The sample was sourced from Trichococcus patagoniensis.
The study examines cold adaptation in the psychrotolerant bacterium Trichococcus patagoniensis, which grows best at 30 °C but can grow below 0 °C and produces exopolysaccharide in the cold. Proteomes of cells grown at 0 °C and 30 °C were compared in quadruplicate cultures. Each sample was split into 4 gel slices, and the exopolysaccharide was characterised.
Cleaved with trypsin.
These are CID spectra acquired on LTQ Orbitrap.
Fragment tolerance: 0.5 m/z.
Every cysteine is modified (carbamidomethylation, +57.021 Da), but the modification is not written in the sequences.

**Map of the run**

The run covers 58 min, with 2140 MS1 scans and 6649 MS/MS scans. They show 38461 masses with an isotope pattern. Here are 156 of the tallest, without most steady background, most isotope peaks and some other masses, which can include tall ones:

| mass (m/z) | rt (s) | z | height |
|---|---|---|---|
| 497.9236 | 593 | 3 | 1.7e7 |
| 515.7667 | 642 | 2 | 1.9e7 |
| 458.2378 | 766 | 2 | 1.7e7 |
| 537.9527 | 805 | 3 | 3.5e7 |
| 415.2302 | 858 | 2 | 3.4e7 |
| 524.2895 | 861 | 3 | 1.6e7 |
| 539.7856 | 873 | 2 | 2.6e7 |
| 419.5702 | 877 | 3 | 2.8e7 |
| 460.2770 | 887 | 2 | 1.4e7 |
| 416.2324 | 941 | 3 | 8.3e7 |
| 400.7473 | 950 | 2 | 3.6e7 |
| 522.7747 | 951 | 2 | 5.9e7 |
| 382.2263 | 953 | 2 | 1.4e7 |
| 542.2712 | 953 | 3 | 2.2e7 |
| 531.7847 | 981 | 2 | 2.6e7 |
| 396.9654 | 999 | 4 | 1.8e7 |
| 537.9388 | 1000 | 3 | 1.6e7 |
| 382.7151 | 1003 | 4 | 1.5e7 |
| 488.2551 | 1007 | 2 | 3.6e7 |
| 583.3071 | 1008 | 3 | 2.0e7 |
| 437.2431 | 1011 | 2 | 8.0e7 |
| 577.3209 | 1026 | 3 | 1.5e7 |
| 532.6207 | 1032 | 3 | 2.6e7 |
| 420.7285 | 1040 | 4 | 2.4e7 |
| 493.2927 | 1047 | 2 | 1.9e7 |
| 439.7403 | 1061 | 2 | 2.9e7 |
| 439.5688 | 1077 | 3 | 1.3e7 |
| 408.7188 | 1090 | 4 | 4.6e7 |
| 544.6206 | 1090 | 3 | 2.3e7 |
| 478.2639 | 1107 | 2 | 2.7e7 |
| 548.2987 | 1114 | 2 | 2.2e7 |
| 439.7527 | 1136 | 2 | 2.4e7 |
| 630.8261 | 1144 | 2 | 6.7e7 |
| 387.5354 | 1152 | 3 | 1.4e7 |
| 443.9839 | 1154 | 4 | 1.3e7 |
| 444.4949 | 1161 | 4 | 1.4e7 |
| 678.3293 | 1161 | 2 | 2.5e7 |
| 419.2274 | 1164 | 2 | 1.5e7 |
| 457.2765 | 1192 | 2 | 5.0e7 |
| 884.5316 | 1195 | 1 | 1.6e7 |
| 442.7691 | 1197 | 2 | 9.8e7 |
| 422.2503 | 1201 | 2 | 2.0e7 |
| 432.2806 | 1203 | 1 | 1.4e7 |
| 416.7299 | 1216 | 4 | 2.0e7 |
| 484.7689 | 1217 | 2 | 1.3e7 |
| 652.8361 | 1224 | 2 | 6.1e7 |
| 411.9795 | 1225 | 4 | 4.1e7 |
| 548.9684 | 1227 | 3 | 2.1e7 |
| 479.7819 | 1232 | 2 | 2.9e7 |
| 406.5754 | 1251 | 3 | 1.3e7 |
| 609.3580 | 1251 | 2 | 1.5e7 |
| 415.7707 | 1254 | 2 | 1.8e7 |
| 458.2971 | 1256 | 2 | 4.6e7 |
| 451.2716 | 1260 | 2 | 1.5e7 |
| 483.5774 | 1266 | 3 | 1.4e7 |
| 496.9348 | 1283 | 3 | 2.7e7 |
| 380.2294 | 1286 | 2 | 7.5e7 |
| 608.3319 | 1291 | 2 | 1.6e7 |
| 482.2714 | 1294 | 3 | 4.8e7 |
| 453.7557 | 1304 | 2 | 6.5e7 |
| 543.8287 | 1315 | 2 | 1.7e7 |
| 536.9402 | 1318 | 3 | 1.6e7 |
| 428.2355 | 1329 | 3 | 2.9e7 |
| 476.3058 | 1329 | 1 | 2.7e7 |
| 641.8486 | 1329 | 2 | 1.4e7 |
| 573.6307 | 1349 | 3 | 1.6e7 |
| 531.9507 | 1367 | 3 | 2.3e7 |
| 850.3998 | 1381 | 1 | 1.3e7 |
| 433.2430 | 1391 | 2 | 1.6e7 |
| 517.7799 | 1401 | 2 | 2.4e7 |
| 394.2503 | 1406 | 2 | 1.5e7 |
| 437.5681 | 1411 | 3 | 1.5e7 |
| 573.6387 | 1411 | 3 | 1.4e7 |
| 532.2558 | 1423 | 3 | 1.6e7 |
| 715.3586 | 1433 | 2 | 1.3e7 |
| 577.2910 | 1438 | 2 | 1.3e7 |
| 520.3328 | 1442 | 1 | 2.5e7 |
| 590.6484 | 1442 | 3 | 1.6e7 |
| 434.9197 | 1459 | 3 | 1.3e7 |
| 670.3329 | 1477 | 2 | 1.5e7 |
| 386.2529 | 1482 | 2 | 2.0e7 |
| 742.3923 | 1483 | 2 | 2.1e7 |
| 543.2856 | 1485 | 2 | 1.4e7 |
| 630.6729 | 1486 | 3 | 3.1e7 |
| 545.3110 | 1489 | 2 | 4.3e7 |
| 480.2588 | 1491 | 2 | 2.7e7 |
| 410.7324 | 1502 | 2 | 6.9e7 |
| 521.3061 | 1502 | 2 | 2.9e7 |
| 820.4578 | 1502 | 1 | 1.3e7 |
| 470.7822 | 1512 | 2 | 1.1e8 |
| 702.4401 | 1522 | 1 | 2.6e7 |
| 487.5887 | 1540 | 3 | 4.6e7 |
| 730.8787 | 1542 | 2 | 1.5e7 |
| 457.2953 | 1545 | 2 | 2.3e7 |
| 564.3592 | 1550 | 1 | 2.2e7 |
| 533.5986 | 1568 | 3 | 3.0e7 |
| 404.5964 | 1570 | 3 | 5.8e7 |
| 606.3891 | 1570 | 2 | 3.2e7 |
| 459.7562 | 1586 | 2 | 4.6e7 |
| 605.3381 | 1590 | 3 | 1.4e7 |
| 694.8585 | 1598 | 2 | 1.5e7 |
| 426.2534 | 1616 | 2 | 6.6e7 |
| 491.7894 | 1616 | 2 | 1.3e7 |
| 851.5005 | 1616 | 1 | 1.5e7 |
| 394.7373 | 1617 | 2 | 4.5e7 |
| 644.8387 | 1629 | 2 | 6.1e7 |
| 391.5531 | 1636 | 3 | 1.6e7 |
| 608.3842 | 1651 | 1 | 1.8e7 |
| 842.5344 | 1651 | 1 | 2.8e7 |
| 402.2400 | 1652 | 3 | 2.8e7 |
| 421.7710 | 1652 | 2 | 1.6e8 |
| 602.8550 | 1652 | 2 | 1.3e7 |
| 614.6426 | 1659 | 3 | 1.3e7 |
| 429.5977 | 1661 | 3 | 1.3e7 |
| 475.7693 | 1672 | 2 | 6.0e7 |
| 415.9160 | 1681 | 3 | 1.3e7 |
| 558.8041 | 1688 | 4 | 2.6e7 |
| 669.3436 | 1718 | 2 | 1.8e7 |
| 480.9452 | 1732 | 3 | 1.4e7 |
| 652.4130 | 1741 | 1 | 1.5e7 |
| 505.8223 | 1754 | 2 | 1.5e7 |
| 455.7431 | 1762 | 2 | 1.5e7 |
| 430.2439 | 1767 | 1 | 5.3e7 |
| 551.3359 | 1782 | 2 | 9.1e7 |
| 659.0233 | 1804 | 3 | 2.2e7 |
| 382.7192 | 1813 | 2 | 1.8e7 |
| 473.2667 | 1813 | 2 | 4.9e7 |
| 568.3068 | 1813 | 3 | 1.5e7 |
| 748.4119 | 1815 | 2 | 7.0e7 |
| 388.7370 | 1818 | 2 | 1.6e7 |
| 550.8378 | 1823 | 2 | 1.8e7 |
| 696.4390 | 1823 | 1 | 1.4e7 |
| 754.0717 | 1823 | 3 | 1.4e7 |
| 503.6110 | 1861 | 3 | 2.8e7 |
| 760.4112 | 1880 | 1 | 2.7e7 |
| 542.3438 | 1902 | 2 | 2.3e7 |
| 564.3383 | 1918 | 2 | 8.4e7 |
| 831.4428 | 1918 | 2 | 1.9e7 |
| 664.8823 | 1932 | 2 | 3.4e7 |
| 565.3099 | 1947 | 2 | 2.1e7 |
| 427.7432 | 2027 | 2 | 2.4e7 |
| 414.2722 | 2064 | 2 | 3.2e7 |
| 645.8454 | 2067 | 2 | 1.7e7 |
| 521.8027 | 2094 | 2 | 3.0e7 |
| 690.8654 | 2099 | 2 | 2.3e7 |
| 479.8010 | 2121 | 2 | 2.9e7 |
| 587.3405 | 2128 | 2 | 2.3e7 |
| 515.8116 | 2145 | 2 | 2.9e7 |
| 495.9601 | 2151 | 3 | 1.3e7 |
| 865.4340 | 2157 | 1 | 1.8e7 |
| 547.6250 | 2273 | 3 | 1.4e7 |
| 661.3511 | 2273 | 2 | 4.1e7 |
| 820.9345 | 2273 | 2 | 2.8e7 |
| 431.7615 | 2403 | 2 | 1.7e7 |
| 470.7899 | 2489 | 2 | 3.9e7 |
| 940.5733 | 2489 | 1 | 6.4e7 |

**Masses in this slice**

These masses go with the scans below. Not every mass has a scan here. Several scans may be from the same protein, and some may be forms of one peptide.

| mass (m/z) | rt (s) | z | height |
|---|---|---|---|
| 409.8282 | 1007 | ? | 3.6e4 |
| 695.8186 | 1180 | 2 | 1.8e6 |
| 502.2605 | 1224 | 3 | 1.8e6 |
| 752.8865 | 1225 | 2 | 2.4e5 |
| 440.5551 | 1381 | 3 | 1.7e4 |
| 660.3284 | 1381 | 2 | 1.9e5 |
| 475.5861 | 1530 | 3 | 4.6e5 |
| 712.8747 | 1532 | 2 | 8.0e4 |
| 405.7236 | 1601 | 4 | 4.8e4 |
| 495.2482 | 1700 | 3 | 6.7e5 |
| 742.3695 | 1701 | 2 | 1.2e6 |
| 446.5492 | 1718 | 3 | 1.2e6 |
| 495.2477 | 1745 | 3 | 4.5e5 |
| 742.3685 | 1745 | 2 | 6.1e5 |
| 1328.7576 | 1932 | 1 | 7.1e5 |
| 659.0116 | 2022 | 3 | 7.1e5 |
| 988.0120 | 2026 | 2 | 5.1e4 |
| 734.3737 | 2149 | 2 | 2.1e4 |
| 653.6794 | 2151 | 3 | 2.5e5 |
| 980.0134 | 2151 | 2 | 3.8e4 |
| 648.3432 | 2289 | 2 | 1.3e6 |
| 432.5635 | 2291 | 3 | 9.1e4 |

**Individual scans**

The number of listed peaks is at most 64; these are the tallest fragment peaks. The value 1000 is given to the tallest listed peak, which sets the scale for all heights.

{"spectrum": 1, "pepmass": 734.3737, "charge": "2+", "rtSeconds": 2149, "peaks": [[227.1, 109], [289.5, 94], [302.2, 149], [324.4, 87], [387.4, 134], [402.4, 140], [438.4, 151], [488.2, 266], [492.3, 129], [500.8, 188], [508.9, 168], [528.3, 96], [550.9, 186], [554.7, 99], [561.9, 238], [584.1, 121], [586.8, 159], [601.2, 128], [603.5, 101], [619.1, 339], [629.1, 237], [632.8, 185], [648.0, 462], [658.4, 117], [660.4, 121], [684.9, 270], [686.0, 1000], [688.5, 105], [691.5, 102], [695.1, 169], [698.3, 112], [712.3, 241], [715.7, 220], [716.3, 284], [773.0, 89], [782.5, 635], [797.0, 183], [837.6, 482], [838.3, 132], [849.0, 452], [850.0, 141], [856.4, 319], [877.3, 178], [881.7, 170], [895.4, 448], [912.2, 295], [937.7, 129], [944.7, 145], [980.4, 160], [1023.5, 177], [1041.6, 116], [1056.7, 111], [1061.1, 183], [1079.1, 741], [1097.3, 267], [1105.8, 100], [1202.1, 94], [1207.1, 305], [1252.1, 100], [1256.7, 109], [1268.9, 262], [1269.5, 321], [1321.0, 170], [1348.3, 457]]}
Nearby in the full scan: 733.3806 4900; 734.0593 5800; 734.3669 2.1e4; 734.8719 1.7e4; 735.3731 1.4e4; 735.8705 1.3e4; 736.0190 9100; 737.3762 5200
Best match: VVGDMALYMVQNK, 0.99
From: Pyruvate carboxylase (C8U37_10548, A0A2T5IMW3)
Marked peaks: 686.0 b7 | 1079.1 b10 | 782.5 y6 | 849.0 b8 | 895.4 y7 | 619.1 y5 | 1269.5 y11 | 684.9 y12++ | 1097.3 y9 | 488.2 y4 | 1061.1 b10-H2O | 980.4 b9 | 850.0 b8 isotope

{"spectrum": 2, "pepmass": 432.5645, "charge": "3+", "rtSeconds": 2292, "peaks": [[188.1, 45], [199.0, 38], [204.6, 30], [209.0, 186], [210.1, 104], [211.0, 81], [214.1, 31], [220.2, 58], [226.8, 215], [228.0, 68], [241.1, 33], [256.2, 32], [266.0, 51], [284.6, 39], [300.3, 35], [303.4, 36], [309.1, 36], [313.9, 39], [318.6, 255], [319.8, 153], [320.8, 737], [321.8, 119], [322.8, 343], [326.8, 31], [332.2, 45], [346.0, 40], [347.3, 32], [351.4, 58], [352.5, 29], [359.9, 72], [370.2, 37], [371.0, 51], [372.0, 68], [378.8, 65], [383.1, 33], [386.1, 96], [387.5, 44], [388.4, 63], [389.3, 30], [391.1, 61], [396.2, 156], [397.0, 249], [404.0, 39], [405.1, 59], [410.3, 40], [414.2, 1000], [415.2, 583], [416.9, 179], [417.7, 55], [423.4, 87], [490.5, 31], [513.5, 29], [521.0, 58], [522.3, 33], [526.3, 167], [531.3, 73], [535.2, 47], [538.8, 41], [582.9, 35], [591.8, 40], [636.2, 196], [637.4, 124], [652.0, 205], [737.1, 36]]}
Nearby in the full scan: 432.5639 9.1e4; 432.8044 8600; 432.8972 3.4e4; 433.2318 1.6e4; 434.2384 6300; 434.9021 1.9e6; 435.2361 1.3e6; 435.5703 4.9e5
Best match: ILYFDLNGQGR, 0.95
From: Pyruvate carboxylase (C8U37_10548, A0A2T5IMW3)
Marked peaks: 322.8 y6++ | 226.8 b2 | 652.0 b5 | 209.0 b2-H2O or y4++ | 416.9 y4 | 359.9 y3 | 417.7 y4 isotope

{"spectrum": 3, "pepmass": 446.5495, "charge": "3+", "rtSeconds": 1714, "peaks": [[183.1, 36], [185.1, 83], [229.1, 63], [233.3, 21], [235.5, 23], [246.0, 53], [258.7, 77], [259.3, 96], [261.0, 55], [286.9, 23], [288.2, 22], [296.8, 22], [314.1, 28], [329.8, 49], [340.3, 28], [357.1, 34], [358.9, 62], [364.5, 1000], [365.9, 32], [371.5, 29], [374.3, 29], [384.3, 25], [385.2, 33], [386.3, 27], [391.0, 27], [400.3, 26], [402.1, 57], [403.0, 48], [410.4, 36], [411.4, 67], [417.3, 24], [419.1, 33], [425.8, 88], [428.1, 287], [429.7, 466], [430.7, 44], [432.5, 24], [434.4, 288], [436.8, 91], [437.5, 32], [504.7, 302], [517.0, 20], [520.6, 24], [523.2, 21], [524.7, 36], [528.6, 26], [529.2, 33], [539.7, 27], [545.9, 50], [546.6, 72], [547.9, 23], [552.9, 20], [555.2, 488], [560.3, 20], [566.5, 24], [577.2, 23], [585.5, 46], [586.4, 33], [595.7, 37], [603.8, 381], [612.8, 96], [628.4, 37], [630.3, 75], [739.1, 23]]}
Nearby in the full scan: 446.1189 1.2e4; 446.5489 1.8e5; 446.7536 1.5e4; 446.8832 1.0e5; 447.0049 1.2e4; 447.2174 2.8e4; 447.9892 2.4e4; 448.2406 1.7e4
Best match: LDTPTFFHGM[Oxidation]R, 0.40
From: Pyruvate carboxylase (C8U37_10548, A0A2T5IMW3), if the peptide is right
Marked peaks: 555.2 y9++ | 603.8 y10-H2O++ | 504.7 y8++ | 612.8 y10++ | 229.1 b2

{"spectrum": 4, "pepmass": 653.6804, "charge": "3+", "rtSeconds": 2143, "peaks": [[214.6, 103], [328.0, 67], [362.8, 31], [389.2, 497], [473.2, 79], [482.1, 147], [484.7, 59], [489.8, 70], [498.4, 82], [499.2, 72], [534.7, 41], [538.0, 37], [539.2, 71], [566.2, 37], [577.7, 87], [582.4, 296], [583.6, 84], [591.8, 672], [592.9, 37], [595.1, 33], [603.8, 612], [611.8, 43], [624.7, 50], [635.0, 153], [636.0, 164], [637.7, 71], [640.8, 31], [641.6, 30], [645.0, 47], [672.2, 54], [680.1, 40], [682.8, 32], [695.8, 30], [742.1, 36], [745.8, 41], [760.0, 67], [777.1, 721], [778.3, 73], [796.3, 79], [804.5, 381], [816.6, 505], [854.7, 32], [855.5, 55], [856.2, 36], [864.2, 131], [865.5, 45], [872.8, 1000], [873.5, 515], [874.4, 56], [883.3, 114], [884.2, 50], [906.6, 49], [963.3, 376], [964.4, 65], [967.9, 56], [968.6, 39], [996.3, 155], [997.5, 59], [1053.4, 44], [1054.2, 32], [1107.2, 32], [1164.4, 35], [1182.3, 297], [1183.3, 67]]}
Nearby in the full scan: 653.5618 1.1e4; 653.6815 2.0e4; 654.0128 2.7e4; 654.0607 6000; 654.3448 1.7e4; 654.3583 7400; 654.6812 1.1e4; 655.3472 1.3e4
Best match: TLIIKLNSIGEPDSDGMR, 0.99
From: Pyruvate carboxylase (C8U37_10548, A0A2T5IMW3)
Marked peaks: 872.8 y16++ | 777.1 y7 | 591.8 b11++ | 816.6 y15++ | 389.2 y7++ | 963.3 y9 | 1182.3 b11 | 996.3 b9 | 482.1 y9++ | 864.2 y16-H2O++ or y16-NH3++ | 883.3 b8 | 214.6 b2 | 498.4 b9++ | 796.3 b7 | 328.0 b3 | 1183.3 b11 isotope | 964.4 y9 isotope | 997.5 b9 isotope | 884.2 b8 isotope | 1053.4 b10 | 680.1 y6 | 1164.4 b11-H2O | 695.8 y13++

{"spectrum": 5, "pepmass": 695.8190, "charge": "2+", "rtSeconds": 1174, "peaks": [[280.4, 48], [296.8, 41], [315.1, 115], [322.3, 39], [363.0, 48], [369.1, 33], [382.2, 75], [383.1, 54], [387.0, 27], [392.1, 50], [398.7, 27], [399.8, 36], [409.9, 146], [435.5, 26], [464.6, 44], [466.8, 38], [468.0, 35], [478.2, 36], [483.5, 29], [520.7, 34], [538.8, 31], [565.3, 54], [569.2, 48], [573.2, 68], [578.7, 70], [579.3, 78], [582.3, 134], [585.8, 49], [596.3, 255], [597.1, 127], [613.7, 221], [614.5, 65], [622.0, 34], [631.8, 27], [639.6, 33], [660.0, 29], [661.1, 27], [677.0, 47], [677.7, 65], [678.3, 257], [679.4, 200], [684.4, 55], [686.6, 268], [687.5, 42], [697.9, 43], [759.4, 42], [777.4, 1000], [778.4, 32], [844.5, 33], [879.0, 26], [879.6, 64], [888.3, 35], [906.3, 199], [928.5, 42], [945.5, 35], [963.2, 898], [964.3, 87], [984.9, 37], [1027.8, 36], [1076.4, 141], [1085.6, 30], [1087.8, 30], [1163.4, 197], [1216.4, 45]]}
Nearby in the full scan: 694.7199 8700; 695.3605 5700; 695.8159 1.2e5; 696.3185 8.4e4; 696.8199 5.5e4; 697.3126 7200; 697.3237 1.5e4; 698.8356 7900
Against scan 4, this peptide measures about 568.40 Da lighter. Shared peaks include that scan's y7 and y9. Shifted by that mass: that scan's b8 to 315.1 (b3 here).
Best match: LNSIGEPDSDGMR, 0.99
From: Pyruvate carboxylase (C8U37_10548, A0A2T5IMW3)
Marked peaks: 777.4 y7 | 963.2 y9 | 686.6 prec-H2O++ | 596.3 b6-H2O | 906.3 y8 | 1163.4 y11 | 1076.4 y10 | 582.3 y11++ | 597.1 b6-H2O isotope | 315.1 b3 | 964.3 y9 isotope | 565.3 y5 | 363.0 y3 | 1216.4 b12 | 478.2 y4 | 888.3 y8-H2O | 945.5 y9-H2O | 778.4 y7 isotope | 1085.6 b11

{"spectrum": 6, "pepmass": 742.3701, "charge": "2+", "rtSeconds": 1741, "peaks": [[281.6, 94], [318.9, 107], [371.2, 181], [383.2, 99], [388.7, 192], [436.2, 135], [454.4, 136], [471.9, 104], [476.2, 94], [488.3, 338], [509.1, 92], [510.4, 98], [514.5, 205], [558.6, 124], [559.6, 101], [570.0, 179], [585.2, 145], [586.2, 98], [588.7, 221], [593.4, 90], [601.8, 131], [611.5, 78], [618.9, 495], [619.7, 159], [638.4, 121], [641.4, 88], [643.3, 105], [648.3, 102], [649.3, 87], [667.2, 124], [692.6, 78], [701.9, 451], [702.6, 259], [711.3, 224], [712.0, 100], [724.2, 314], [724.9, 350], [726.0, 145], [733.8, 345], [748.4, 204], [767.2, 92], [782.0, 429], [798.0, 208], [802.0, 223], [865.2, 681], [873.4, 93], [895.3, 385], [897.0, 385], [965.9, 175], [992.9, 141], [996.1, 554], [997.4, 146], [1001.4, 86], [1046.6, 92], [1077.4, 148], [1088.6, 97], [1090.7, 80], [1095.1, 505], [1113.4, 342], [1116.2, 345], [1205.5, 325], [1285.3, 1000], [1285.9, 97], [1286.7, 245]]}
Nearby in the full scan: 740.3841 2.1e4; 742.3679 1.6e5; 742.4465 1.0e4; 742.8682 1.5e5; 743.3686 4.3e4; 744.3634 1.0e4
Against scan 1, the neutral mass is about 15.99 Da heavier. Recurring here: scan 1's y4, y5, y6 and y7. Shifted by that mass: that scan's b7 to 701.9, b8 to 865.2, b9 to 996.1, b10 to 1095.1, y9 to 1113.4.
Best match: VVGDM[Oxidation]ALYMVQNK, 0.99
From: Pyruvate carboxylase (C8U37_10548, A0A2T5IMW3)
Marked peaks: 1285.3 y11 | 865.2 b8 | 996.1 b9 | 1095.1 b10 | 618.9 y5 | 701.9 b7 | 782.0 y6 | 895.3 y7 | 1113.4 y9 | 488.3 y4 | 1077.4 b10-H2O | 643.3 y11++ | 692.6 y12++

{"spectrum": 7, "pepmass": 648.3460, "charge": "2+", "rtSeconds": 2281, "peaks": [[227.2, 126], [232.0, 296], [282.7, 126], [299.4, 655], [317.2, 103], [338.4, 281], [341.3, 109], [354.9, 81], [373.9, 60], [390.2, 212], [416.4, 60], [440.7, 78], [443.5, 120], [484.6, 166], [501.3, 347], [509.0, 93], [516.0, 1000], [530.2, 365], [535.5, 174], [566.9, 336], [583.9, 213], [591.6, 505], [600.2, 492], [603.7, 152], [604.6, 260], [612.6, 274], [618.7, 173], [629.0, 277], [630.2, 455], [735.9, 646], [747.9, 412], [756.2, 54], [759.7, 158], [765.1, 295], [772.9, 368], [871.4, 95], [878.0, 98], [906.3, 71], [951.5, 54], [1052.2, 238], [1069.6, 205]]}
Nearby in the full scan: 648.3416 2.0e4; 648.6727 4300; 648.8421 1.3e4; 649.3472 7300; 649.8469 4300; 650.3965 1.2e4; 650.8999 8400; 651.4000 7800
Best match: ILYFDLNGQGR, 0.95
From: Pyruvate carboxylase (C8U37_10548, A0A2T5IMW3)
Marked peaks: 591.6 y10++ | 232.0 y2 | 390.2 b3 | 1069.6 y9 | 535.5 y9++ | 227.2 b2 | 906.3 y8

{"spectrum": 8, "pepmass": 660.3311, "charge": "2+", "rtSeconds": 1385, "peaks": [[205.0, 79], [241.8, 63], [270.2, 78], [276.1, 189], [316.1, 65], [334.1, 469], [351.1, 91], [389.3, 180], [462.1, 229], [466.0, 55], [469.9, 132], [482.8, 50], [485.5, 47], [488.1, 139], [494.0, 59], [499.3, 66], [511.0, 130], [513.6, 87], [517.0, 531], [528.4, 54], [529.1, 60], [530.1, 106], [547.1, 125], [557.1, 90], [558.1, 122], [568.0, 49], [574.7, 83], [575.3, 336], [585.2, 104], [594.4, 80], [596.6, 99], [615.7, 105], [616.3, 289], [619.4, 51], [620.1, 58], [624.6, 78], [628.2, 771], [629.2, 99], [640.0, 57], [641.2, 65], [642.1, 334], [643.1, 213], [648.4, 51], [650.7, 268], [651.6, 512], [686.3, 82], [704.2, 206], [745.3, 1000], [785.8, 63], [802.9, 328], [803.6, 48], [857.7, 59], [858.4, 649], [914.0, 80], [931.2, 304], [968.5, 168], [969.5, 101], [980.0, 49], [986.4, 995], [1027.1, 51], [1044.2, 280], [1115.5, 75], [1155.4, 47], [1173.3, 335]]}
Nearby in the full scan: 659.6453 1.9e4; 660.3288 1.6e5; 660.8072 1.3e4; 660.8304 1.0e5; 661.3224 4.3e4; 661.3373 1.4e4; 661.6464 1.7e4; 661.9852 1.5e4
Best match: M[Oxidation]GEQIEVQIEK, 0.99
From: Pyruvate carboxylase (C8U37_10548, A0A2T5IMW3)
Marked peaks: 745.3 y6 | 986.4 y8 | 858.4 y7 | 517.0 y4 | 651.6 prec-H2O++ | 334.1 b3 | 575.3 b5 | 1173.3 b10 | 931.2 b8 | 616.3 y5 | 1044.2 b9 | 462.1 b4 | 704.2 b6 | 276.1 y2 | 389.3 y3 | 547.1 a5 | 558.1 b5-NH3 or y9++ | 557.1 b5-H2O | 686.3 b6-H2O | 205.0 b2 | 1115.5 y9 | 499.3 y4-H2O | 316.1 b3-H2O

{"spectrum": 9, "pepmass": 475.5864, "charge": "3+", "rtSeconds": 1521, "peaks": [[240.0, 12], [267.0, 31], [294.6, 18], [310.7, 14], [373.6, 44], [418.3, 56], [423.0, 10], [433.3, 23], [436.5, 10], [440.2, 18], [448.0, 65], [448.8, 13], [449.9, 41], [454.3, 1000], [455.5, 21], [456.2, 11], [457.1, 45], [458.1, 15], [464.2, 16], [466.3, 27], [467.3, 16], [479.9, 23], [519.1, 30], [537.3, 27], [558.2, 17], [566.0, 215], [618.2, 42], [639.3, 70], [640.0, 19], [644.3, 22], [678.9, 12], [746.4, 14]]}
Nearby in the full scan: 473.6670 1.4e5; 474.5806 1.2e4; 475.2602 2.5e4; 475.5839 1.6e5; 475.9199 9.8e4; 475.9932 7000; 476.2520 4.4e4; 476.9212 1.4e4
Best match: M[Oxidation]FGDIVKVTPSSK, 0.99
From: Pyruvate carboxylase (C8U37_10548, A0A2T5IMW3)
Marked peaks: 566.0 y11++ | 639.3 y12++ | 418.3 y4 | 373.6 y7++ | 618.2 y6 | 267.0 a2 | 519.1 y5 | 537.3 y10++ | 479.9 y9++

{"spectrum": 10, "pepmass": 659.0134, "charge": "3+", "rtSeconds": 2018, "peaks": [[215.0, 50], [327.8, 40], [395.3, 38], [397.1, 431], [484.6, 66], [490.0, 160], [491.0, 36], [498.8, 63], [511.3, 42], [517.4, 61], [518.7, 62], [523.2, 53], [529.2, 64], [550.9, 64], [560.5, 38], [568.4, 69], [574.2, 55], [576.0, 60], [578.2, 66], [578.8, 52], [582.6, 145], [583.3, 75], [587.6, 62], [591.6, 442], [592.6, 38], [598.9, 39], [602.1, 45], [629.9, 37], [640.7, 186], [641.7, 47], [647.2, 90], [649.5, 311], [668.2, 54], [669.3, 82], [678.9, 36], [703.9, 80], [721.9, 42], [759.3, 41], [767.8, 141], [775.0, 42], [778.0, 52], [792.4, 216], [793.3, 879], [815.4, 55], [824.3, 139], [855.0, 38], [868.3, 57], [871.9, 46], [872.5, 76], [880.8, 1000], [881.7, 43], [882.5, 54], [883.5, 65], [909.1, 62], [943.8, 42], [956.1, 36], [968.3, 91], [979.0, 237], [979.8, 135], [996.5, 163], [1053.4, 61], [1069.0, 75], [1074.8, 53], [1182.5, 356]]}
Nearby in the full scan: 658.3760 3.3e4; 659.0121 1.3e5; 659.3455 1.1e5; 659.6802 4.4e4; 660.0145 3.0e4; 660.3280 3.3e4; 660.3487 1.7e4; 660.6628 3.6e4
Relative to scan 4, the neutral mass is about 16.00 Da heavier. The peaks in common include scan 4's b2, b8, b9, b9++, b10, b11 and b11++. Shifted by that mass, divided by the ion's charge: that scan's y7 to 793.3, y7++ to 397.1, y9 to 979.0, y13++ to 703.9, y15++ to 824.3.
Best match: TLIIKLNSIGEPDSDGM[Oxidation]R, 0.99
From: Pyruvate carboxylase (C8U37_10548, A0A2T5IMW3)
Marked peaks: 880.8 y16++ | 793.3 y7 | 591.6 b11++ | 397.1 y7++ | 1182.5 b11 | 979.0 y9 | 640.7 b12++ | 996.5 b9 | 490.0 y9++ or b9-H2O++ | 582.6 b11-H2O++ | 767.8 y14++ | 824.3 y15++ | 647.2 y12++ | 703.9 y13++ | 883.5 b8 | 498.8 b9++ | 1053.4 b10 | 215.0 b2

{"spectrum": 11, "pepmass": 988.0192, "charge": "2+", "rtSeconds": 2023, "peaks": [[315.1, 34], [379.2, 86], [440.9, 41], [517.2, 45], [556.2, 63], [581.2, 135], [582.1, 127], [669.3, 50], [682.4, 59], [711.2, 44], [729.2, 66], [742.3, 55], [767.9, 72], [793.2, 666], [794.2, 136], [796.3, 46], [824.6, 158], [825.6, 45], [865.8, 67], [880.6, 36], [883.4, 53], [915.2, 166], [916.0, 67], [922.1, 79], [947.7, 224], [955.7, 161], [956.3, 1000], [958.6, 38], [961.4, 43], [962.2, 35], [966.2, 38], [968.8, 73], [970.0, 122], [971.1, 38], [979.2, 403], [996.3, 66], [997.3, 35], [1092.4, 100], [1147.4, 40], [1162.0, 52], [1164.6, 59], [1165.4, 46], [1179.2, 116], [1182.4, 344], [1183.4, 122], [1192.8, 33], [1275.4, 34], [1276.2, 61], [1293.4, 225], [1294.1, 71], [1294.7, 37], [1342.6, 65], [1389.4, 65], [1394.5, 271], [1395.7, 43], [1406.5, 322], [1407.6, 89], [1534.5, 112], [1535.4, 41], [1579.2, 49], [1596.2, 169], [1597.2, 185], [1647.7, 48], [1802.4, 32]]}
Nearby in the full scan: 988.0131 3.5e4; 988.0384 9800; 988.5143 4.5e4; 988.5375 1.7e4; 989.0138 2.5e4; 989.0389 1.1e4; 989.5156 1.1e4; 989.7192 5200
The same neutral mass as scan 10, in a different charge state and at about the same time. Recurring here: that scan's b8, b9, b11, y7, y9, y14++ and y15++.
Best match: TLIIKLNSIGEPDSDGM[Oxidation]R, 0.99
From: Pyruvate carboxylase (C8U37_10548, A0A2T5IMW3)
Marked peaks: 793.2 y7 | 979.2 y9 | 1182.4 b11 | 1406.5 y13 | 1394.5 b13 | 1293.4 y12 | 824.6 y15++ | 794.2 y7 isotope | 581.2 y5 | 1183.4 b11 isotope | 1179.2 y11 | 1534.5 y14 | 1092.4 y10 | 1407.6 y13 isotope | 379.2 y3 | 922.1 y8 | 767.9 y14++ | 996.3 b9 | 1389.4 y13-NH3 | 1164.6 b11-H2O | 682.4 b6 | 883.4 b8 | 1647.7 y15 | 1165.4 b11-H2O isotope | 796.3 b7 | 961.4 y9-H2O | 1535.4 y14 isotope | 997.3 b9 isotope | 1275.4 y12-H2O

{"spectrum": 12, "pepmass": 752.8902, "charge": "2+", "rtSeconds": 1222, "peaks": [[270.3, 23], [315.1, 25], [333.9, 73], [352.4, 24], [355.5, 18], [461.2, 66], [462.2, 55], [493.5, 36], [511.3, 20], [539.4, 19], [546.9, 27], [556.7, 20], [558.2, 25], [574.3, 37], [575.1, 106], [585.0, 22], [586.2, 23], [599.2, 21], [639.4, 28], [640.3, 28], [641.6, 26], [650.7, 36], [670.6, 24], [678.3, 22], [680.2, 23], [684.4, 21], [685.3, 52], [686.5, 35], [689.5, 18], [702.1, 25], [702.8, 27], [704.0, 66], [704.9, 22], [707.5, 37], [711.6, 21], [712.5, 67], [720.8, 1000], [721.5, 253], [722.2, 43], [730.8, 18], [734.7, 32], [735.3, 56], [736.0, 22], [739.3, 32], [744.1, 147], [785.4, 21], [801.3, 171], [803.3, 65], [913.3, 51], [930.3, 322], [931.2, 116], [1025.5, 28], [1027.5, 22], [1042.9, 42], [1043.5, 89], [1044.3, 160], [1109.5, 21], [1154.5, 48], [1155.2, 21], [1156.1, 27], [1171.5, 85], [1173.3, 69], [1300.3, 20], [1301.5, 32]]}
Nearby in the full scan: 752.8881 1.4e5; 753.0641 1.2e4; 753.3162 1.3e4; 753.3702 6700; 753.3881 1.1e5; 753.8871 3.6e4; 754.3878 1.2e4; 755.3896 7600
Compared with scan 8, the neutral mass is about 185.12 Da heavier. Shared peaks include scan 8's b3, b5, b6, b9 and b10. Shifted by that mass: that scan's y2 to 461.2 (y4 here), y3 to 574.3 (y5 here), y5 to 801.3 (y7 here), y6 to 930.3 (y8 here), y7 to 1043.5 (y9 here).
Best match: M[Oxidation]GEQIEVQIEKGK, 0.99
From: Pyruvate carboxylase (C8U37_10548, A0A2T5IMW3)
Marked peaks: 930.3 y8 | 801.3 y7 | 1044.3 b9 | 575.1 b5 | 1043.5 y9 | 1171.5 y10 | 333.9 b3 | 1173.3 b10 | 704.0 b6 | 461.2 y4 | 803.3 b7 | 1154.5 y10-NH3 | 574.3 y5 | 1301.5 b11 | 1025.5 y9-H2O | 558.2 b5-NH3 | 315.1 y3-NH3 | 586.2 y10++ | 704.9 b6 isotope

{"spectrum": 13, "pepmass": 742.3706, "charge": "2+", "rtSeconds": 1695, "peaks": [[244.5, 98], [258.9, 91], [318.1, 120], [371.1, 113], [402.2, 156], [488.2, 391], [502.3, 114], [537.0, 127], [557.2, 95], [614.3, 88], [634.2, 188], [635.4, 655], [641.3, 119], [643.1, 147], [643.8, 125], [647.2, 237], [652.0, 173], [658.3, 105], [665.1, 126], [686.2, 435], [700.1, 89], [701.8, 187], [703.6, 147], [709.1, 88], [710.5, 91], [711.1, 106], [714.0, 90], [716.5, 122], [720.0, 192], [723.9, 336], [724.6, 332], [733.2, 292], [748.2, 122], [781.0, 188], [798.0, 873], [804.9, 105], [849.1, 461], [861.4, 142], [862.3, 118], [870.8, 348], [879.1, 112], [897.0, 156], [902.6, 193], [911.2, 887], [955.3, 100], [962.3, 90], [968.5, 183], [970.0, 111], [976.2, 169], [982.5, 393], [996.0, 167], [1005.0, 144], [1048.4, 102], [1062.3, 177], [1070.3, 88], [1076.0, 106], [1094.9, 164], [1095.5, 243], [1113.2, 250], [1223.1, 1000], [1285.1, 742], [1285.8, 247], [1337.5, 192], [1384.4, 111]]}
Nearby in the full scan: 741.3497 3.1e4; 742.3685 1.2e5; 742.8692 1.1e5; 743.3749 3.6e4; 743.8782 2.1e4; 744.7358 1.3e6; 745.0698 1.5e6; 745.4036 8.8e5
The same precursor as scan 6. A modification may sit on another residue here, which would move the fragments between the two sites. Shared peaks include scan 6's b10, y4, y9 and y11++.
Best match: VVGDMALYM[Oxidation]VQNK, 0.99
From: Pyruvate carboxylase (C8U37_10548, A0A2T5IMW3)
Marked peaks: 911.2 y7 | 798.0 y6 | 635.4 y5 | 849.1 b8 | 686.2 b7 | 982.5 y8 | 488.2 y4 | 733.2 prec-H2O++ | 1113.2 y9 | 1095.5 b10 | 1337.5 b12 | 643.1 y11++ | 502.3 b5 | 371.1 b4 | 1384.4 y12 | 557.2 y9++

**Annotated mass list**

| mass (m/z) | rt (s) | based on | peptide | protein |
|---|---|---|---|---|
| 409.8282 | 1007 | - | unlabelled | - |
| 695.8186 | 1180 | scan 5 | LNSIGEPDSDGMR | Pyruvate carboxylase (A0A2T5IMW3) |
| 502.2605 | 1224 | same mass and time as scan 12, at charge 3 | M[Oxidation]GEQIEVQIEKGK | Pyruvate carboxylase (A0A2T5IMW3) |
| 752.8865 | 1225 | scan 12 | M[Oxidation]GEQIEVQIEKGK | Pyruvate carboxylase (A0A2T5IMW3) |
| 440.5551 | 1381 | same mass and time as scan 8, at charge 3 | M[Oxidation]GEQIEVQIEK | Pyruvate carboxylase (A0A2T5IMW3) |
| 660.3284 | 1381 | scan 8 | M[Oxidation]GEQIEVQIEK | Pyruvate carboxylase (A0A2T5IMW3) |
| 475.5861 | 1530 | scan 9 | M[Oxidation]FGDIVKVTPSSK | Pyruvate carboxylase (A0A2T5IMW3) |
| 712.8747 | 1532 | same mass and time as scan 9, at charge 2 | M[Oxidation]FGDIVKVTPSSK | Pyruvate carboxylase (A0A2T5IMW3) |
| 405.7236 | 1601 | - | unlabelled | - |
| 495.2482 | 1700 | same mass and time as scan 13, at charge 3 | VVGDMALYM[Oxidation]VQNK | Pyruvate carboxylase (A0A2T5IMW3) |
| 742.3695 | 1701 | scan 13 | VVGDMALYM[Oxidation]VQNK | Pyruvate carboxylase (A0A2T5IMW3) |
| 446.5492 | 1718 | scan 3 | LDTPTFFHGM[Oxidation]R (only a guess) | Pyruvate carboxylase (A0A2T5IMW3), if the peptide is right |
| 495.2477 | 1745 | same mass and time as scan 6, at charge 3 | VVGDM[Oxidation]ALYMVQNK | Pyruvate carboxylase (A0A2T5IMW3) |
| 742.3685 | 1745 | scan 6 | VVGDM[Oxidation]ALYMVQNK | Pyruvate carboxylase (A0A2T5IMW3) |
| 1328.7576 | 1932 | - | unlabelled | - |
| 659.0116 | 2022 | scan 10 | TLIIKLNSIGEPDSDGM[Oxidation]R | Pyruvate carboxylase (A0A2T5IMW3) |
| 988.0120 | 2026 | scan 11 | TLIIKLNSIGEPDSDGM[Oxidation]R | Pyruvate carboxylase (A0A2T5IMW3) |
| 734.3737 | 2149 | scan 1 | VVGDMALYMVQNK | Pyruvate carboxylase (A0A2T5IMW3) |
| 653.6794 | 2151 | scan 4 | TLIIKLNSIGEPDSDGMR | Pyruvate carboxylase (A0A2T5IMW3) |
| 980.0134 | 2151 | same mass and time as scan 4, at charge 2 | TLIIKLNSIGEPDSDGMR | Pyruvate carboxylase (A0A2T5IMW3) |
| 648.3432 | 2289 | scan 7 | ILYFDLNGQGR | Pyruvate carboxylase (A0A2T5IMW3) |
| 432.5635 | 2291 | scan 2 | ILYFDLNGQGR | Pyruvate carboxylase (A0A2T5IMW3) |

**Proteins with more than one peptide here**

- Scans 1, 2, 4, 5, 6, 7, 8, 9, 10, 11, 12 and 13: 7 peptides of Pyruvate carboxylase (C8U37_10548, A0A2T5IMW3). These scans cover residues 863-888 and 1007-1048 of its 1143 residues. Scan 3 may belong here too.